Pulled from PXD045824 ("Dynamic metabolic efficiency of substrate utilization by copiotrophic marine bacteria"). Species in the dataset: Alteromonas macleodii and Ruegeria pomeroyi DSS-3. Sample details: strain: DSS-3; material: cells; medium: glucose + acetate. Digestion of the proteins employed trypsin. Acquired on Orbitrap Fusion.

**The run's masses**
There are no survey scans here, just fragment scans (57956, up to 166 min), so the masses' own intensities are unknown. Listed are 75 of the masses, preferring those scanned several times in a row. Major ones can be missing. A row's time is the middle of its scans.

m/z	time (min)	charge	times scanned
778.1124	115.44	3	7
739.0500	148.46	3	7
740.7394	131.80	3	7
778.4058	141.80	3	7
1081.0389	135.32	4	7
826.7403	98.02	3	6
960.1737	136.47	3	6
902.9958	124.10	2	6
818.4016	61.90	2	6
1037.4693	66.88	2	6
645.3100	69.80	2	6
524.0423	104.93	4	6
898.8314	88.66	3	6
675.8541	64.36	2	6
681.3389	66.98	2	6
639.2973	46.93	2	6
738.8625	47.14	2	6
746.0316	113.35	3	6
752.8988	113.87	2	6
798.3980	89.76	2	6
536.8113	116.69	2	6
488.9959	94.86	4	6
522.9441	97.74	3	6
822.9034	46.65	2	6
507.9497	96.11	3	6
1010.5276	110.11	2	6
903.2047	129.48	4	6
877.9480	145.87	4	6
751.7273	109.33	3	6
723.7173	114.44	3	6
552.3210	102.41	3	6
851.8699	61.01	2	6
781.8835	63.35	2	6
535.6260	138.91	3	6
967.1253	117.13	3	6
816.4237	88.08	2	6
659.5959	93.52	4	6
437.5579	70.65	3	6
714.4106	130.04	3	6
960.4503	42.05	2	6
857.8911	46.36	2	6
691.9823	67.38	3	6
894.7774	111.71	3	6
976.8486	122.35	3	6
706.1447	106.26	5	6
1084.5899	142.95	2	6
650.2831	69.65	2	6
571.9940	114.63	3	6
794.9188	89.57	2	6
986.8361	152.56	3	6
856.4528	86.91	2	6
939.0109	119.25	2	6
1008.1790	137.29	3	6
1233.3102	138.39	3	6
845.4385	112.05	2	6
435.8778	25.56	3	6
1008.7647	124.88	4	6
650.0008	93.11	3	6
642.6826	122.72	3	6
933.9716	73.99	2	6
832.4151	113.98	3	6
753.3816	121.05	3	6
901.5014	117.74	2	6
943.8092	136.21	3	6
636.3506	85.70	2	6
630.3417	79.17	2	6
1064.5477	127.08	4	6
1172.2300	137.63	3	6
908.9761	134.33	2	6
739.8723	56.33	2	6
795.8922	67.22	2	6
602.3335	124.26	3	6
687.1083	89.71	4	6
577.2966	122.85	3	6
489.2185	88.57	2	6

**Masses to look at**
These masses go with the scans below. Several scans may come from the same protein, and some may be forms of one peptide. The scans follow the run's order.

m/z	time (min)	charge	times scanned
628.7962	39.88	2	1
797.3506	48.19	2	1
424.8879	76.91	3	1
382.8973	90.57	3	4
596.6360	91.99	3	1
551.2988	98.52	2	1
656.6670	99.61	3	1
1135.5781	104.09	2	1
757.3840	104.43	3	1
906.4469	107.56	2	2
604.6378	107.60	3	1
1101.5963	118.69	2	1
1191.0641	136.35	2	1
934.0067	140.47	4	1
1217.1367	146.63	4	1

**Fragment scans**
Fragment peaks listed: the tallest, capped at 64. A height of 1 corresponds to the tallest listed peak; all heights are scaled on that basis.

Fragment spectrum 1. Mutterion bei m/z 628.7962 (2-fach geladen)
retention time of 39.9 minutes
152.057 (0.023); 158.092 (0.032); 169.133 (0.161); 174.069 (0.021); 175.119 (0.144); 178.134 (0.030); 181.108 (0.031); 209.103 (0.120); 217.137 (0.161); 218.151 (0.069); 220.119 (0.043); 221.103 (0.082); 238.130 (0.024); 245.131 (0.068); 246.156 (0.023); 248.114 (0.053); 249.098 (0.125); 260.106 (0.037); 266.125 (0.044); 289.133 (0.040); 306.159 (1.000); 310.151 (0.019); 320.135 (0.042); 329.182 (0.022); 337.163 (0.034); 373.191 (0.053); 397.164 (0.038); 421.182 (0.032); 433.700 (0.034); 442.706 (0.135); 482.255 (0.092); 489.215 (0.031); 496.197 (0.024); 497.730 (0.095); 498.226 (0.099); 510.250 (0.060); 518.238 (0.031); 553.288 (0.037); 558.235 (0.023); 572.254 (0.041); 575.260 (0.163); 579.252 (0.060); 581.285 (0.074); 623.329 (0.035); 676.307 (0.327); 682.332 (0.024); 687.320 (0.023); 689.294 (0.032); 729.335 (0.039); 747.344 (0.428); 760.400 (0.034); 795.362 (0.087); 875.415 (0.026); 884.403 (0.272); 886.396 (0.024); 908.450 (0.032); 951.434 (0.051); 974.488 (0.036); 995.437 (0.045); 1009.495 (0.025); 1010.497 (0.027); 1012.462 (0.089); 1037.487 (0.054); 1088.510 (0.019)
Interpreted peaks: y(1)+ +R (175.119), y(2)+ +M (306.159), y(3)+ +D (421.182), y(4)+ +P (518.238), y(5)+ +G (575.260), y(6)+ +T (676.307), y(7)+ +A (747.344), y(8)+ +H (884.403), y(8)++ (442.706), y(9)+ +Q (1012.462), y(10)++ +M (572.254), b(2)+ +LM (245.131), b(3)+ +Q (373.191), b(4)+ +H (510.250), b(5)+ +A (581.285), b(6)+ +T (682.332), b(9)+ +GPD (951.434), y(1)-NH3+ (158.092), y(2)-NH3+ (289.133), y(5)-NH3+ (558.235), y(7)-H2O+ (729.335), y(8)-H2O++ (433.700), y(9)-NH3+ (995.437), y(9)-H2O++ (497.730), y(9)-NH3++ (498.226), a(2)+ (217.137), a(4)+ (482.255), a(5)+ (553.288), HA-CO internal (181.108), HA internal (209.103), QH-CO internal (238.130), MQ internal (260.106), QH internal (266.125), HAT internal (310.151), QHA internal (337.163), MQH internal (397.164)
Putative peptide: LMQHATGPDMR
Confidence: confident

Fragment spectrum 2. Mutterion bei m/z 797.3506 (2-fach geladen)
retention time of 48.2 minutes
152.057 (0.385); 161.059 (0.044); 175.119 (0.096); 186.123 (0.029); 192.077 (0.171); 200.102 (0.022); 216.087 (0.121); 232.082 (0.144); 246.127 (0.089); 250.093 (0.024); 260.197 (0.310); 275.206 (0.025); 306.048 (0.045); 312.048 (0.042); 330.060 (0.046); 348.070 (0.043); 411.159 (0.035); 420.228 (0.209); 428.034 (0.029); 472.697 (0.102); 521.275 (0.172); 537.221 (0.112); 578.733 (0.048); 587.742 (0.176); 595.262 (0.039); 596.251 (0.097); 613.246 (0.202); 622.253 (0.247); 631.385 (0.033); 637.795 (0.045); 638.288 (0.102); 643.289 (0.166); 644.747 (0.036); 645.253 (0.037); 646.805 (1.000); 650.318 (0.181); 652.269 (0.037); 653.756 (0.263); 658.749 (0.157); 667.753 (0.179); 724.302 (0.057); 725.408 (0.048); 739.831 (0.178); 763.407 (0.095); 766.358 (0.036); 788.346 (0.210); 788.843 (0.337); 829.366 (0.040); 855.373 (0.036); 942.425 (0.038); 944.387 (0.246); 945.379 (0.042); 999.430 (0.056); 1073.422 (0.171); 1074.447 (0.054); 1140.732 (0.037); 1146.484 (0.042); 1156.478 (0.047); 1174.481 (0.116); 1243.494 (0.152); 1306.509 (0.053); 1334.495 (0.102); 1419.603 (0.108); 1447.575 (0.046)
Interpreted peaks: y(2)+ +LK (260.197), y(3)+ +C(+57.02) (420.228), y(4)+ +T (521.275), y(5)+ +E (650.318), y(8)+ +FSD (999.430), y(10)++ +HR (646.805), y(12)++ +AD (739.831), b(5)+ (595.262), b(7)+ +FS (829.366), b(8)+ +D (944.387), b(8)++ (472.697), b(9)+ +E (1073.422), b(9)++ (537.221), b(10)+ +T (1174.481), b(10)++ (587.742), b(11)+ +C(+57.02) (1334.495), b(11)++ (667.753), b(12)+ +L (1447.575), b(12)++ (724.302), y(10)-H2O++ (637.795), y(10)-NH3++ (638.288), b(10)-H2O+ (1156.478), b(10)-H2O++ (578.733), b(11)-H2O++ (658.749), a(10)+ (1146.484), a(11)+ (1306.509), a(12)+ (1419.603), precursor-H2O++ (788.346), precursor-NH3++ (788.843)
Putative peptide: DADHRFSDETC(+57.02)LK
Confidence: confident

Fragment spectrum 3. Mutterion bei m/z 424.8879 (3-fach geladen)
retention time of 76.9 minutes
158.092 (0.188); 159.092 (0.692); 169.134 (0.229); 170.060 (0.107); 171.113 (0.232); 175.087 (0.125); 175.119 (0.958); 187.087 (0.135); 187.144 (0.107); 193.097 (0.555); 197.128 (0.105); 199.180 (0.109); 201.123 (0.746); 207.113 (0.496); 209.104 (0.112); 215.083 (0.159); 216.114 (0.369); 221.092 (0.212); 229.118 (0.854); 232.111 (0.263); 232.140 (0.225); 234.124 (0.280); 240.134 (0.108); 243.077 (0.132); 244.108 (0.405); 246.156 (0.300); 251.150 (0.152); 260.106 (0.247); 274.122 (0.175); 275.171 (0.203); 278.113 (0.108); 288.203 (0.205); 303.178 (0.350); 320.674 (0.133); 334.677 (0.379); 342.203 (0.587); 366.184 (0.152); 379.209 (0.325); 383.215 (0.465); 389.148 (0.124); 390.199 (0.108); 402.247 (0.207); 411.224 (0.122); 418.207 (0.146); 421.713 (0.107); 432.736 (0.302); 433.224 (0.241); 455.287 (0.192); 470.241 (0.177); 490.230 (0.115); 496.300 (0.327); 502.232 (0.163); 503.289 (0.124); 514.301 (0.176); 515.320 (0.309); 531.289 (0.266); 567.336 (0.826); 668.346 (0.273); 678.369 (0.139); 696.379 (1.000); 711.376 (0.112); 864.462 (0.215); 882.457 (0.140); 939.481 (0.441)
Interpreted peaks: y(1)+ +R (175.119), y(2)+ +A (246.156), y(3)+ +H (383.215), y(4)+ +L (496.300), y(5)+ +A (567.336), y(6)+ +E (696.379), y(7)+ +W (882.457), y(8)+ +G (939.481), y(8)++ (470.241), b(2)+ +LG (171.113), y(1)-NH3+ (158.092), y(3)-NH3+ (366.184), y(6)-H2O+ (678.369), GYG internal (278.113), imm(W) (159.092)
Putative peptide: LGYGWEALHAR
Confidence: confident
Another precursor seems to contribute: AYGLPVHLDGAR (3+), giving y(3)+ (303.178), y(4)+ (418.207), y(5)+ (531.289), y(6)+ (668.346), y(8)+ (864.462)

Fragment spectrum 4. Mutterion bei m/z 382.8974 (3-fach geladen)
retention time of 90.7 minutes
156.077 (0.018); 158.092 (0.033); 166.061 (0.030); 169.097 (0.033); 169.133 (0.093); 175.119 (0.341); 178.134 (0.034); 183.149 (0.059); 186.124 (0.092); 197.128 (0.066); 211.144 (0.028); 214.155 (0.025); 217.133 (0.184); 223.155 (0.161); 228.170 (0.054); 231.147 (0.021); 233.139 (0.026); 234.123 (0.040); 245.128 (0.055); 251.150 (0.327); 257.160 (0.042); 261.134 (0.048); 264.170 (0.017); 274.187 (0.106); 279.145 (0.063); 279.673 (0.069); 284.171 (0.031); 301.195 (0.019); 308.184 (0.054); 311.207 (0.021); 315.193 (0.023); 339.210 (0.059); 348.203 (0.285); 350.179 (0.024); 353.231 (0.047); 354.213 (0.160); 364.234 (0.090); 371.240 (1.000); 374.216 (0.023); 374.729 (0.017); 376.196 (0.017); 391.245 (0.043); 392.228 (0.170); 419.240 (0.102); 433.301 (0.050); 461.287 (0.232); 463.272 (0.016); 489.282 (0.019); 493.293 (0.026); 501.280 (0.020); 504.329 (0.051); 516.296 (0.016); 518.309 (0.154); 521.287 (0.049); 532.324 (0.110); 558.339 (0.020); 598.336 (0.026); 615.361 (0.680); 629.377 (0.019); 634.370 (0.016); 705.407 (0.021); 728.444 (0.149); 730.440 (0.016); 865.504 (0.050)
Interpreted peaks: y(1)+ +R (175.119), y(2)+ +V (274.187), y(3)+ +P (371.240), y(3)++ (186.124), y(4)+ +F (518.309), y(5)+ +P (615.361), y(5)++ (308.184), y(6)+ +L (728.444), y(7)+ +H (865.504), b(2)+ +AP (169.097), b(4)+ +LH (419.240), b(5)+ +L (532.324), b(6)+ +P (629.377), b(6)++ (315.193), y(1)-NH3+ (158.092), y(2)-NH3+ (257.160), y(3)-H2O+ (353.231), y(3)-NH3+ (354.213), y(4)-NH3+ (501.280), y(5)-NH3+ (598.336), b(3)-H2O+ (264.170), a(4)+ (391.245), a(5)+ (504.329), PV-CO internal (169.133), PL-CO internal (183.149), PV internal (197.128), PL internal (211.144), PF-CO internal (217.133), LH-CO internal (223.155), PF internal (245.128), LH internal (251.150), PLH internal (348.203), LHL internal (364.234), PLHL internal (461.287), PLHLP internal (558.339), PLHLPF internal (705.407)
Putative peptide: APLHLPFPVR
Confidence: confident

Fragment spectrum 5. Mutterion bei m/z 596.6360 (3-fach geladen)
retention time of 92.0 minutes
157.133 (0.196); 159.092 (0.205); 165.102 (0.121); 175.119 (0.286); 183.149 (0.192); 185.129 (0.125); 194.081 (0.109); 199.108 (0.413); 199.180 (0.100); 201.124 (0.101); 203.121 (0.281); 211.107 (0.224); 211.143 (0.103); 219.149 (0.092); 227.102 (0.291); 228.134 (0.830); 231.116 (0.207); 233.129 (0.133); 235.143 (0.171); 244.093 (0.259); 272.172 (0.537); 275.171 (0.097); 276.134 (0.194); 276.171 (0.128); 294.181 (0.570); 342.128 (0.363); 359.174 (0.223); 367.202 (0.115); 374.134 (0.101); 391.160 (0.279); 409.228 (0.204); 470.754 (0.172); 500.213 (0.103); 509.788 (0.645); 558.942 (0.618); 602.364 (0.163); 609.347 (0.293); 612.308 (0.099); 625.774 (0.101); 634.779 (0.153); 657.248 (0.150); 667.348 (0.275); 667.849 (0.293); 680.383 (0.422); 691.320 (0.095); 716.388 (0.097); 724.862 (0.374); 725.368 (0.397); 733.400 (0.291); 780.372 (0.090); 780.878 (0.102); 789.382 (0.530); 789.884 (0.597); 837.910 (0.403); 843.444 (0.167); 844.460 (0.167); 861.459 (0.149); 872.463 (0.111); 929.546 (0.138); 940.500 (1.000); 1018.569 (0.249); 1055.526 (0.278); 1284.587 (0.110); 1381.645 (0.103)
Interpreted peaks: y(1)+ +R (175.119), y(2)+ +P (272.172), y(3)+ +H (409.228), y(5)+ +SL (609.347), y(6)+ +A (680.383), y(7)+ +Y (843.444), y(8)+ +P (940.500), y(8)++ (470.754), y(9)+ +D (1055.526), y(13)++ (780.878), b(2)+ +VQ (228.134), b(3)+ +M (359.174), b(2)-NH3+ (211.107), FQD internal (391.160)
Putative peptide: VQMVFQDPYASLHPR
Confidence: confident

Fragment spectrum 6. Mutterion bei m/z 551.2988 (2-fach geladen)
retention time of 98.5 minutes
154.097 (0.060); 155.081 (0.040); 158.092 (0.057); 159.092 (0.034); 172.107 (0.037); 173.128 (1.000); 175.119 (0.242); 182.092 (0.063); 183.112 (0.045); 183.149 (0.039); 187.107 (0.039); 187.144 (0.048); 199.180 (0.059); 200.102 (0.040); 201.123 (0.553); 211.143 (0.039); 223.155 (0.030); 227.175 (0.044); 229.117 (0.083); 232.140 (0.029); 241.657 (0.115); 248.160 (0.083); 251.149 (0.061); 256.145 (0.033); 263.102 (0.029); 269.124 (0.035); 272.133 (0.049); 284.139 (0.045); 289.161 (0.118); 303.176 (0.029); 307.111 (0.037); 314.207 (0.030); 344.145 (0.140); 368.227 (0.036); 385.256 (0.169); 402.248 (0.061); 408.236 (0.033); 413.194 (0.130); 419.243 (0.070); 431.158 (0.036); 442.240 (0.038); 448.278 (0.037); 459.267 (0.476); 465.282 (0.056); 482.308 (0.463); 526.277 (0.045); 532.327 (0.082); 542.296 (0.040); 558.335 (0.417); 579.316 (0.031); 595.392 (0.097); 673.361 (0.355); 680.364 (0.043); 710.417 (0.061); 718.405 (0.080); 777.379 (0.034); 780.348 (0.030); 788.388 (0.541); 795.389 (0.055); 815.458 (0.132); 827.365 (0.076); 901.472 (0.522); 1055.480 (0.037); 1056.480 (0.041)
Interpreted peaks: y(1)+ +R (175.119), y(2)+ +G (232.140), y(3)+ +G (289.161), y(4)+ +L (402.248), y(5)+ +G (459.267), y(6)+ +V (558.335), y(7)+ +D (673.361), y(8)+ +D (788.388), y(9)+ +L (901.472), b(2)+ +SL (201.123), b(3)+ +L (314.207), y(1)-NH3+ (158.092), y(3)-NH3+ (272.133), y(5)-NH3+ (442.240), b(2)-H2O+ (183.112), a(2)+ (173.128), precursor-H2O++ (542.296), LL-CO internal (199.180), LL internal (227.175), LD internal (229.117), LDD internal (344.145)
Putative peptide: SLLDDVGLGGR
Confidence: confident

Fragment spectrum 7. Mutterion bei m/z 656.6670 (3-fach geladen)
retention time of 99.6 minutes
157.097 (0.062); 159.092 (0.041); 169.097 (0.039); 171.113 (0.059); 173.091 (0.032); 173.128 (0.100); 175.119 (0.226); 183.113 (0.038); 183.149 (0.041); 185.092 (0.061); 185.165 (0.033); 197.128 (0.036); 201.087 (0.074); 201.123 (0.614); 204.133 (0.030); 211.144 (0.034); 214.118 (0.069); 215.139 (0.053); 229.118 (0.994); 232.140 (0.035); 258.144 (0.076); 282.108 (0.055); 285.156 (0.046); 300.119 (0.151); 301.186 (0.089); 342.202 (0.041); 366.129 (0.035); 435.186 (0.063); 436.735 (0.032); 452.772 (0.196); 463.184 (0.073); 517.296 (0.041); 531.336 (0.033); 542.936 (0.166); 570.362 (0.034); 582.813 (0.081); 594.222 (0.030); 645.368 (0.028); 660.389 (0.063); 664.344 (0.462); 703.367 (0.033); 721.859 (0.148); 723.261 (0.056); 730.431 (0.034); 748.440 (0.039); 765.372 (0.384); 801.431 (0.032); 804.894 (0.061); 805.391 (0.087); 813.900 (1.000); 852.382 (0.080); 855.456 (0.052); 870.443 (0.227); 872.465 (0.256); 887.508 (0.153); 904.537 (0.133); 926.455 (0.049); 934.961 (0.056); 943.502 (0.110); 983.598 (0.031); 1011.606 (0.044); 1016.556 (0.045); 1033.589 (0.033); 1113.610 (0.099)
Interpreted peaks: y(1)+ +R (175.119), y(4)+ +VTR (531.336), y(7)+ +PYI (904.537), y(7)++ (452.772), y(8)++ +E (517.296), y(9)++ +M (582.813), y(10)++ +Y (664.344), y(11)++ +D (721.859), y(12)++ +S (765.372), y(13)++ +P (813.900), y(13)+++ (542.936), y(14)++ +L (870.443), y(15)++ +E (934.961), b(2)+ +VE (229.118), b(3)+ +L (342.202), y(7)-NH3+ (887.508), y(8)-NH3+ (1016.556), y(13)-H2O++ (804.894), y(13)-NH3++ (805.391), y(15)-NH3++ (926.455), a(2)+ (201.123), PS-CO internal (157.097), LP-CO internal (183.149), PS internal (185.092), LP internal (211.144), PSD-H2O internal (282.108), PSD internal (300.119), SDY internal (366.129), PSDY internal (463.184), PSDYM internal (594.222), PSDYME internal (723.261)
Putative peptide: VELPSDYMEPYIVTRR
Confidence: confident
Another precursor seems to contribute: SIGLAPDILVC(+57.02)R (2+), giving b(3)+ (258.144), y(5)+ (660.389), y(7)+ (872.465), y(8)+ (943.502), y(10)+ (1113.610)

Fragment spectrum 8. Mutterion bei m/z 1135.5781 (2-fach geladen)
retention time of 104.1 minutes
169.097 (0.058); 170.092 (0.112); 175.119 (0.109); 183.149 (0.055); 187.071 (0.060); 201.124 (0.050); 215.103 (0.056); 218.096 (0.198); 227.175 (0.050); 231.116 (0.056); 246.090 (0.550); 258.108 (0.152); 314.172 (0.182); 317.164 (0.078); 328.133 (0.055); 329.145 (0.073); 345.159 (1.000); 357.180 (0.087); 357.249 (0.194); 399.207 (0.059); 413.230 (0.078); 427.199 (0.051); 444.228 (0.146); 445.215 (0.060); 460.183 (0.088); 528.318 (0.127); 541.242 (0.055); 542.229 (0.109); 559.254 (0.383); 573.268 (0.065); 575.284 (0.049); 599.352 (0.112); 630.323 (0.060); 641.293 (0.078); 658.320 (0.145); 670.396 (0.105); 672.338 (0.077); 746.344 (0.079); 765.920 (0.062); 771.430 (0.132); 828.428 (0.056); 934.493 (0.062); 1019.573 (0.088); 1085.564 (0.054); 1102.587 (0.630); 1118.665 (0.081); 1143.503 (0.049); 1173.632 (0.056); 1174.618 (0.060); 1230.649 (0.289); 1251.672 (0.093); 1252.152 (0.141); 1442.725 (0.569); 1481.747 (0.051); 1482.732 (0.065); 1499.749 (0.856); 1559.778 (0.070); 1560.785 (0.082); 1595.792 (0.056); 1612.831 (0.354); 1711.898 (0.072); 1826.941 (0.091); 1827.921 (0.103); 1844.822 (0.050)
Interpreted peaks: y(3)+ +PIK (357.249), y(5)+ +GN (528.318), y(6)+ +A (599.352), y(7)+ +A (670.396), y(8)+ +T (771.430), y(9)+ +Y (934.493), y(11)+ +PA (1102.587), y(12)+ +A (1173.632), y(13)+ +G (1230.649), y(15)+ +PD (1442.725), y(17)+ +LG (1612.831), y(18)+ +V (1711.898), y(19)+ +D (1826.941), b(2)+ +NM (246.090), b(3)+ +V (345.159), b(4)+ +V (444.228), b(5)+ +D (559.254), b(6)+ +V (658.320), b(8)+ +LG (828.428), y(11)-NH3+ (1085.564), y(16)-H2O+ (1481.747), y(16)-NH3+ (1482.732), y(17)-NH3+ (1595.792), b(3)-NH3+ (328.133), b(4)-NH3+ (427.199), b(5)-H2O+ (541.242), b(5)-NH3+ (542.229), b(6)-NH3+ (641.293), a(2)+ (218.096), a(3)+ (317.164), a(6)+ (630.323), AP internal (169.097), VD internal (215.103), MV internal (231.116), VVD internal (314.172), PAYTAA internal (575.284)
Putative peptide: NMVVDVLGPDGAPAYTAAGNPIK
Confidence: confident

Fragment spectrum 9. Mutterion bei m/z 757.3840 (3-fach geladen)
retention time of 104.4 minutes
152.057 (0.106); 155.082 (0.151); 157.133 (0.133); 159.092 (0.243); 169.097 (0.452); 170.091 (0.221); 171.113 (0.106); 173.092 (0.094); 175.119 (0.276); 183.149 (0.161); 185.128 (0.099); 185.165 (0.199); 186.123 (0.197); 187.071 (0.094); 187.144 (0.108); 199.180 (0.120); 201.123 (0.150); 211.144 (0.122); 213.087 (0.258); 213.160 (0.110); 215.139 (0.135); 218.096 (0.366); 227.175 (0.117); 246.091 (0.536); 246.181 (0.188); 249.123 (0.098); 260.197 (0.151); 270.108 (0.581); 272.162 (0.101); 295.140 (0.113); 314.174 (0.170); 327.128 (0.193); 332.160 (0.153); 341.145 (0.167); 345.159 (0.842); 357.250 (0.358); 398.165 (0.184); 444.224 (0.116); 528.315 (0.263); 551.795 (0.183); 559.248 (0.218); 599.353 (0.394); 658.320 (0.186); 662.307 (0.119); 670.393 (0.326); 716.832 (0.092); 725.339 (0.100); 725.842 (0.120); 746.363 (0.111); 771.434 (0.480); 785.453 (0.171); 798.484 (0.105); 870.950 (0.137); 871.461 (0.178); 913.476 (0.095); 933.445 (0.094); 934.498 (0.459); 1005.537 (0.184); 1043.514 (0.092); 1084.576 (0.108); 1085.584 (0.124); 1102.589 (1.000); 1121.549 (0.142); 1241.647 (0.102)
The same neutral mass as scan 8, at another charge and at about the same time. Shared peaks include scan 8's b(6)+, y(3)+, y(5)+, y(6)+, y(7)+, y(8)+, y(9)+ and y(11)+.
Interpreted peaks: y(2)+ +IK (260.197), y(3)+ +P (357.250), y(5)+ +GN (528.315), y(6)+ +A (599.353), y(7)+ +A (670.393), y(8)+ +T (771.434), y(9)+ +Y (934.498), y(10)+ +A (1005.537), y(11)+ +P (1102.589), y(11)++ (551.795), b(2)+ +NM (246.091), b(3)+ +V (345.159), b(4)+ +V (444.224), b(5)+ +D (559.248), b(6)+ +V (658.320), y(11)-H2O+ (1084.576), a(2)+ (218.096), GP internal (155.082), AP internal (169.097), LG internal (171.113), TA internal (173.092), PI-CO internal (183.149), VL-CO internal (185.165), PI internal (211.144), PD internal (213.087), VL internal (213.160), GPD internal (270.108), GPDG internal (327.128), PAY internal (332.160), PDGA internal (341.145), y(11)-H2O+ M+1 (1085.584)
Putative peptide: NMVVDVLGPDGAPAYTAAGNPIK
Confidence: confident

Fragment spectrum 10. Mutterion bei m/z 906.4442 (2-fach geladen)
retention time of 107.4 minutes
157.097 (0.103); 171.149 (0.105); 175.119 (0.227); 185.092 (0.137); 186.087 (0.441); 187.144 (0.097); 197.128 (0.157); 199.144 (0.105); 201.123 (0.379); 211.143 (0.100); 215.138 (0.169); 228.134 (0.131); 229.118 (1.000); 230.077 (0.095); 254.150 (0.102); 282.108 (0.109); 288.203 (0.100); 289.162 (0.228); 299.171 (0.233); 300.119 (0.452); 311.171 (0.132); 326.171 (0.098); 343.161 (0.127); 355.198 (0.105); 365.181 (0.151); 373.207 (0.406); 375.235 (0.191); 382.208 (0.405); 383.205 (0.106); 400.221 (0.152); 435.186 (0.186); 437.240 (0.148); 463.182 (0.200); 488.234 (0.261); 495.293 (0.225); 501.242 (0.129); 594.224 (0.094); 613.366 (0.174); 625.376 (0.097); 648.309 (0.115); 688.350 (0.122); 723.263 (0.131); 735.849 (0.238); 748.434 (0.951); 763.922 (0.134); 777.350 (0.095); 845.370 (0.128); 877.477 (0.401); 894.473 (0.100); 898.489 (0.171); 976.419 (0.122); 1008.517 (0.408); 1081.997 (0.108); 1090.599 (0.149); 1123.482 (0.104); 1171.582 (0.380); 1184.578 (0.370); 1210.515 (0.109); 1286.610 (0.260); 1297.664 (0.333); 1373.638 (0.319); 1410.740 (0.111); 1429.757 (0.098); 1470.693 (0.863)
Relative to scan 7, the neutral mass is about 156.11 Da lighter. The peaks in common include scan 7's b(2)+ and y(1)+. Shifted by that mass, divided by the ion's charge: that scan's y(4)+ to 375.235 (y(3)+ here), y(7)+ to 748.434 (y(6)+ here), y(13)++ to 735.849 (y(12)++ here).
Interpreted peaks: y(1)+ +R (175.119), y(3)+ +VT (375.235), y(6)+ +PYI (748.434), y(7)+ +E (877.477), y(8)+ +M (1008.517), y(9)+ +Y (1171.582), y(10)+ +D (1286.610), y(11)+ +S (1373.638), y(12)+ +P (1470.693), y(12)++ (735.849), b(2)+ +VE (229.118), a(2)+ (201.123), PSD-H2O internal (282.108), PSD internal (300.119), PSDY internal (463.182), PSDYM internal (594.224), PSDYME internal (723.263)
Putative peptide: VELPSDYMEPYIVTR
Confidence: confident

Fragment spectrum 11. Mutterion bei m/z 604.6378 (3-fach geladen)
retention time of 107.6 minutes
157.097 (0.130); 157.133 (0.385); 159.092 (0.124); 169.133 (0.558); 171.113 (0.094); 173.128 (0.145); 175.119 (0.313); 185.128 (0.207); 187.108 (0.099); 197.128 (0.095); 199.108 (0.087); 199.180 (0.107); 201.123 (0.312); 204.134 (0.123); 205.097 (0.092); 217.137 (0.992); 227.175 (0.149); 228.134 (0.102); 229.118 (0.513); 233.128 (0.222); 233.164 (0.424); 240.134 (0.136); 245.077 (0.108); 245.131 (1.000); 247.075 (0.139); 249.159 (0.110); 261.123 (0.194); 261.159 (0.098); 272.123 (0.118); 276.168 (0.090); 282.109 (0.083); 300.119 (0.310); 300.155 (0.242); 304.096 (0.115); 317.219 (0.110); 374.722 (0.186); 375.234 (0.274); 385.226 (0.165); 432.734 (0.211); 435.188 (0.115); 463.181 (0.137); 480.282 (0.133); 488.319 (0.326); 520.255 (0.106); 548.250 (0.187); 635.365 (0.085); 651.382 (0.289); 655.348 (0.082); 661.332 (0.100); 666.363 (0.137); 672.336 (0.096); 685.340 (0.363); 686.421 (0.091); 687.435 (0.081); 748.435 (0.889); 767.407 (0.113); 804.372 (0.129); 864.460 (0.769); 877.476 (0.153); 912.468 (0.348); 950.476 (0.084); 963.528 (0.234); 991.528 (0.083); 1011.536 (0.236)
The same neutral mass as scan 10, in a different charge state and at about the same time. Shared peaks include that scan's b(2)+, y(1)+, y(3)+, y(6)+ and y(7)+.
Interpreted peaks: y(1)+ +R (175.119), y(2)+ +T (276.168), y(3)+ +V (375.234), y(4)+ +I (488.319), y(5)+ +Y (651.382), y(6)+ +P (748.435), y(6)++ (374.722), y(7)+ +E (877.476), b(2)+ +VE (229.118), b(7)+ (804.372), a(2)+ (201.123), PSD-H2O internal (282.109), PSD internal (300.119), PSDY internal (463.181)
Putative peptide: VELPSDYMEPYIVTR
Confidence: fairly confident

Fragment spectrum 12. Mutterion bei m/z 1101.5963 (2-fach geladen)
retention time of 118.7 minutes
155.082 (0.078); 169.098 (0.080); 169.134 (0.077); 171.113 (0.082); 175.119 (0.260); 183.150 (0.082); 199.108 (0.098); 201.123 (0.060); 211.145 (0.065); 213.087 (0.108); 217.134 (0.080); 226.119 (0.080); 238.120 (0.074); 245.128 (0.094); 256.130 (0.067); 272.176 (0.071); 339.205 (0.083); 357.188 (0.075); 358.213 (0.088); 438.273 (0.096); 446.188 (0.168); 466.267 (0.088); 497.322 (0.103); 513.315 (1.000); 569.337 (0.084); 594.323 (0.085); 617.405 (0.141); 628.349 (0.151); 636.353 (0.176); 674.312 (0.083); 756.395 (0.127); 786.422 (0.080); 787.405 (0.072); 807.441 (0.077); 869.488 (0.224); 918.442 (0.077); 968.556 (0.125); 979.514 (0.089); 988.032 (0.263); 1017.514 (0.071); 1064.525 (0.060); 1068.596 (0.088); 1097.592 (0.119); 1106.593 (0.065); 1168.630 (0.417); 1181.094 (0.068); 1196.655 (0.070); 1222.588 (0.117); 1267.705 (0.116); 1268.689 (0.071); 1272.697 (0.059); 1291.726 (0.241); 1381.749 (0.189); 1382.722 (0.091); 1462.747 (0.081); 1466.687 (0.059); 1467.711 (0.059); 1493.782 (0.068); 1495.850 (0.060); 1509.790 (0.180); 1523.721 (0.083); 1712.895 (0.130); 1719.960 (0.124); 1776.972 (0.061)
Interpreted peaks: y(1)+ +R (175.119), y(4)+ +PQI (513.315), y(5)+ +D (628.349), y(6)+ +Q (756.395), y(7)+ +L (869.488), y(8)+ +V (968.556), y(9)+ +E (1097.592), y(10)+ +A (1168.630), y(11)+ +V (1267.705), y(12)+ +N (1381.749), y(13)+ +Q (1509.790), y(15)+ +PI (1719.960), y(16)+ +G (1776.972), y(18)++ +PT (988.032), y(18)-NH3++ (979.514), GP internal (155.082), VA internal (171.113), PI-CO internal (183.150), PT internal (199.108), PI internal (211.145), DP internal (213.087), PQ internal (226.119), PTG-H2O internal (238.120), PTG internal (256.130), PIQ internal (339.205), PTGPI internal (466.267), PTGPIQ internal (594.323)
Putative peptide: AGVPTGPIQNVAEVLQDPQIR
Confidence: confident

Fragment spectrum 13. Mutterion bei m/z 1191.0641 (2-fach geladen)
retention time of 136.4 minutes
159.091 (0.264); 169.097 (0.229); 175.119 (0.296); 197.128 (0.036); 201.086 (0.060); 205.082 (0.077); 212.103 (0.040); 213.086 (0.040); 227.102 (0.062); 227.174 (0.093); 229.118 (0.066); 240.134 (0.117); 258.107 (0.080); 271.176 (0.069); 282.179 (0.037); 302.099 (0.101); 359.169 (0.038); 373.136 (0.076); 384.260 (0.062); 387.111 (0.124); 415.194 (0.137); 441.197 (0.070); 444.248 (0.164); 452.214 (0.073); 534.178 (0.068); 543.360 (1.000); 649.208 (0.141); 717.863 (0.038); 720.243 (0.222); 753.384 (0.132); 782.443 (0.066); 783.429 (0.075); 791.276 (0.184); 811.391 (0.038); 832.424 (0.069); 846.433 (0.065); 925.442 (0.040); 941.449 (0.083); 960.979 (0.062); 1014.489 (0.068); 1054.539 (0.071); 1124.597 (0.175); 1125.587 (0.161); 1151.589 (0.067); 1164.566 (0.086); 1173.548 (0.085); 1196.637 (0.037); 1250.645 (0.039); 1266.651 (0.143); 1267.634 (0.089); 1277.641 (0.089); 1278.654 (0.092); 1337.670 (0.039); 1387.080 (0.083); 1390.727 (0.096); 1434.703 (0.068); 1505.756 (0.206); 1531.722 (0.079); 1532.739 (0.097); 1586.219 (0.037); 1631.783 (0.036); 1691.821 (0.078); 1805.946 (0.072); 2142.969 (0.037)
Interpreted peaks: y(2)+ +AD (205.082), b(2)+ +AP (169.097), b(3)+ +A (240.134), b(5)+ +PD (452.214), b(12)+ (1164.566), b(13)+ +I (1277.641), b(14)+ +L (1390.727), b(15)+ +D (1505.756), b(15)++ (753.384), b(16)+ +W (1691.821), b(16)++ (846.433), y(3)-H2O+ (258.107), DAD internal (302.099), DEGA internal (373.136), LDW internal (415.194), PDLD internal (441.197), imm(W) (159.091), b(13)+ M+1 (1278.654)
Putative peptide: APAPDLDADRAAILDWLDEGAAD
Confidence: fairly confident

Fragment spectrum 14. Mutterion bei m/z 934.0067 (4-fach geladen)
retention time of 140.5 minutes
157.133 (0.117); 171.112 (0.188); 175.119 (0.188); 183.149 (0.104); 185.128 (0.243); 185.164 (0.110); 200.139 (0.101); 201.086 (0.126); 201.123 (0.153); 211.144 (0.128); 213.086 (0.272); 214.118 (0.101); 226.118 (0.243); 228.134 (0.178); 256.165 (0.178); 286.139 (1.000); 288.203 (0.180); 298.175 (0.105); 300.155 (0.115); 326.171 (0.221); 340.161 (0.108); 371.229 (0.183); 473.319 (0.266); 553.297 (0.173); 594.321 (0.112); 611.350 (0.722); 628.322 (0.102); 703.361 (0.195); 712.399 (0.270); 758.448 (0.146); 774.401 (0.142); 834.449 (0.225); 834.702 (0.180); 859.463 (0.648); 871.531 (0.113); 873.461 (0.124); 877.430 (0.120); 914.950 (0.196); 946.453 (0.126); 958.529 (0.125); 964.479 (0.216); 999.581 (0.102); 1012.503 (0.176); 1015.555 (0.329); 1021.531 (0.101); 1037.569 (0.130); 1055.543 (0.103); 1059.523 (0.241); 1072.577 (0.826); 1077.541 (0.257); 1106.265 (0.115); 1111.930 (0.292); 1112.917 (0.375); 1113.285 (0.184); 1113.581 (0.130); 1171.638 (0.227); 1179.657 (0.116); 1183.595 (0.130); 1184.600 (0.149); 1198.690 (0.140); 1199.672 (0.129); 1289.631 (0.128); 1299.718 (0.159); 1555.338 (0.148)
Interpreted peaks: no assignments
Putative peptide: no confident match
Seems to contain ions of: ALAMTGFNASLPDIVQVGGVFTPPELR (3+), giving y(1)+ (175.119), b(2)+ (185.128), b(3)+ (256.165), y(2)+ (288.203), y(5)+ (611.350), y(6)+ (712.399), y(7)+ (859.463), b(9)+ (877.430), y(9)+ (1015.555), y(10)+ (1072.577), b(11)+ (1077.541)

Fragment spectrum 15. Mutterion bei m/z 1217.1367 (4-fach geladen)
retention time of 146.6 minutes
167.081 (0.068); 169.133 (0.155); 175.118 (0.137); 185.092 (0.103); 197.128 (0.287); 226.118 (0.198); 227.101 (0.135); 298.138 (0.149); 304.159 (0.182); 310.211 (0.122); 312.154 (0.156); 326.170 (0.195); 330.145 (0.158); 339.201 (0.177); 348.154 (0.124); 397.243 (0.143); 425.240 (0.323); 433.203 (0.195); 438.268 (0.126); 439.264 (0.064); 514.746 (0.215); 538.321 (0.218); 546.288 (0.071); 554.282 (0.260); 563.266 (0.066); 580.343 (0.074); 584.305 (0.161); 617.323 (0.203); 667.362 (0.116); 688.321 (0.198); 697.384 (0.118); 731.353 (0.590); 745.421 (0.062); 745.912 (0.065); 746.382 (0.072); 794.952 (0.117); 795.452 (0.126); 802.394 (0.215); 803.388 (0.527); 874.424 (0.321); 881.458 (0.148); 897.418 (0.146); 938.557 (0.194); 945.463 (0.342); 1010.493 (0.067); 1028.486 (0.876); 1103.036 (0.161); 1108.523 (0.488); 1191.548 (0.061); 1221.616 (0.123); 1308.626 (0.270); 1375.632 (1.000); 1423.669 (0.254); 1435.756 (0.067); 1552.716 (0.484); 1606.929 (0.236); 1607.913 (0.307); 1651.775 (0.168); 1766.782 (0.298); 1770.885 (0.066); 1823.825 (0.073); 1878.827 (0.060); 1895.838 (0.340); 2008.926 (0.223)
Interpreted peaks: no assignments
Putative peptide: none found

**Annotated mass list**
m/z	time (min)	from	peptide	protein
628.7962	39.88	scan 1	LMQHATGPDMR	Palmitoyl-protein thioesterase ABHD10, mitochondrial (Q5LTX5)
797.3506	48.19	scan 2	DADHRFSDETC(+57.02)LK	Palmitoyl-protein thioesterase ABHD10, mitochondrial (Q5LTX5)
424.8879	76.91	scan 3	LGYGWEALHAR	CaiB/BaiF family protein (Q5LRT4)
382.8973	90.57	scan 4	APLHLPFPVR	Palmitoyl-protein thioesterase ABHD10, mitochondrial (Q5LTX5)
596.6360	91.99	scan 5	VQMVFQDPYASLHPR	Peptide/opine/nickel uptake family ABC transporter, ATP-binding protein (Q5LT67)
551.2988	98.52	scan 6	SLLDDVGLGGR	Peptide/opine/nickel uptake family ABC transporter, ATP-binding protein (Q5LT67)
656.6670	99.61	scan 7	VELPSDYMEPYIVTRR	Palmitoyl-protein thioesterase ABHD10, mitochondrial (Q5LTX5)
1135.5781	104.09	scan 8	NMVVDVLGPDGAPAYTAAGNPIK	CaiB/BaiF family protein (Q5LRT4)
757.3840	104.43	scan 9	NMVVDVLGPDGAPAYTAAGNPIK	CaiB/BaiF family protein (Q5LRT4)
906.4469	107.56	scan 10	VELPSDYMEPYIVTR	Palmitoyl-protein thioesterase ABHD10, mitochondrial (Q5LTX5)
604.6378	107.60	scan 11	VELPSDYMEPYIVTR	Palmitoyl-protein thioesterase ABHD10, mitochondrial (Q5LTX5)
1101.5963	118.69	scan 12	AGVPTGPIQNVAEVLQDPQIR	CaiB/BaiF family protein (Q5LRT4)
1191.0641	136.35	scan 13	APAPDLDADRAAILDWLDEGAAD	CaiB/BaiF family protein (Q5LRT4)
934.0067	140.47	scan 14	unknown	-
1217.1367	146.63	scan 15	unknown	-

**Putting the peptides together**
- Scans 1, 2, 4, 7, 10 and 11: 5 peptides of Palmitoyl-protein thioesterase ABHD10, mitochondrial (SPO1285, Q5LTX5). These scans cover residues 151-166, 179-188, 206-216 and 222-234 of its 247 residues.
- Scans 3, 8, 9, 12 and 13: 4 peptides of CaiB/BaiF family protein (SPO2040, Q5LRT4). These scans cover residues 104-114, 307-327, 330-352 and 363-385 of its 385 residues.
- Scans 5 and 6: 2 peptides of Peptide/opine/nickel uptake family ABC transporter, ATP-binding protein (SPO1547, Q5LT67). These scans cover residues 84-98 and 123-133 of its 254 residues.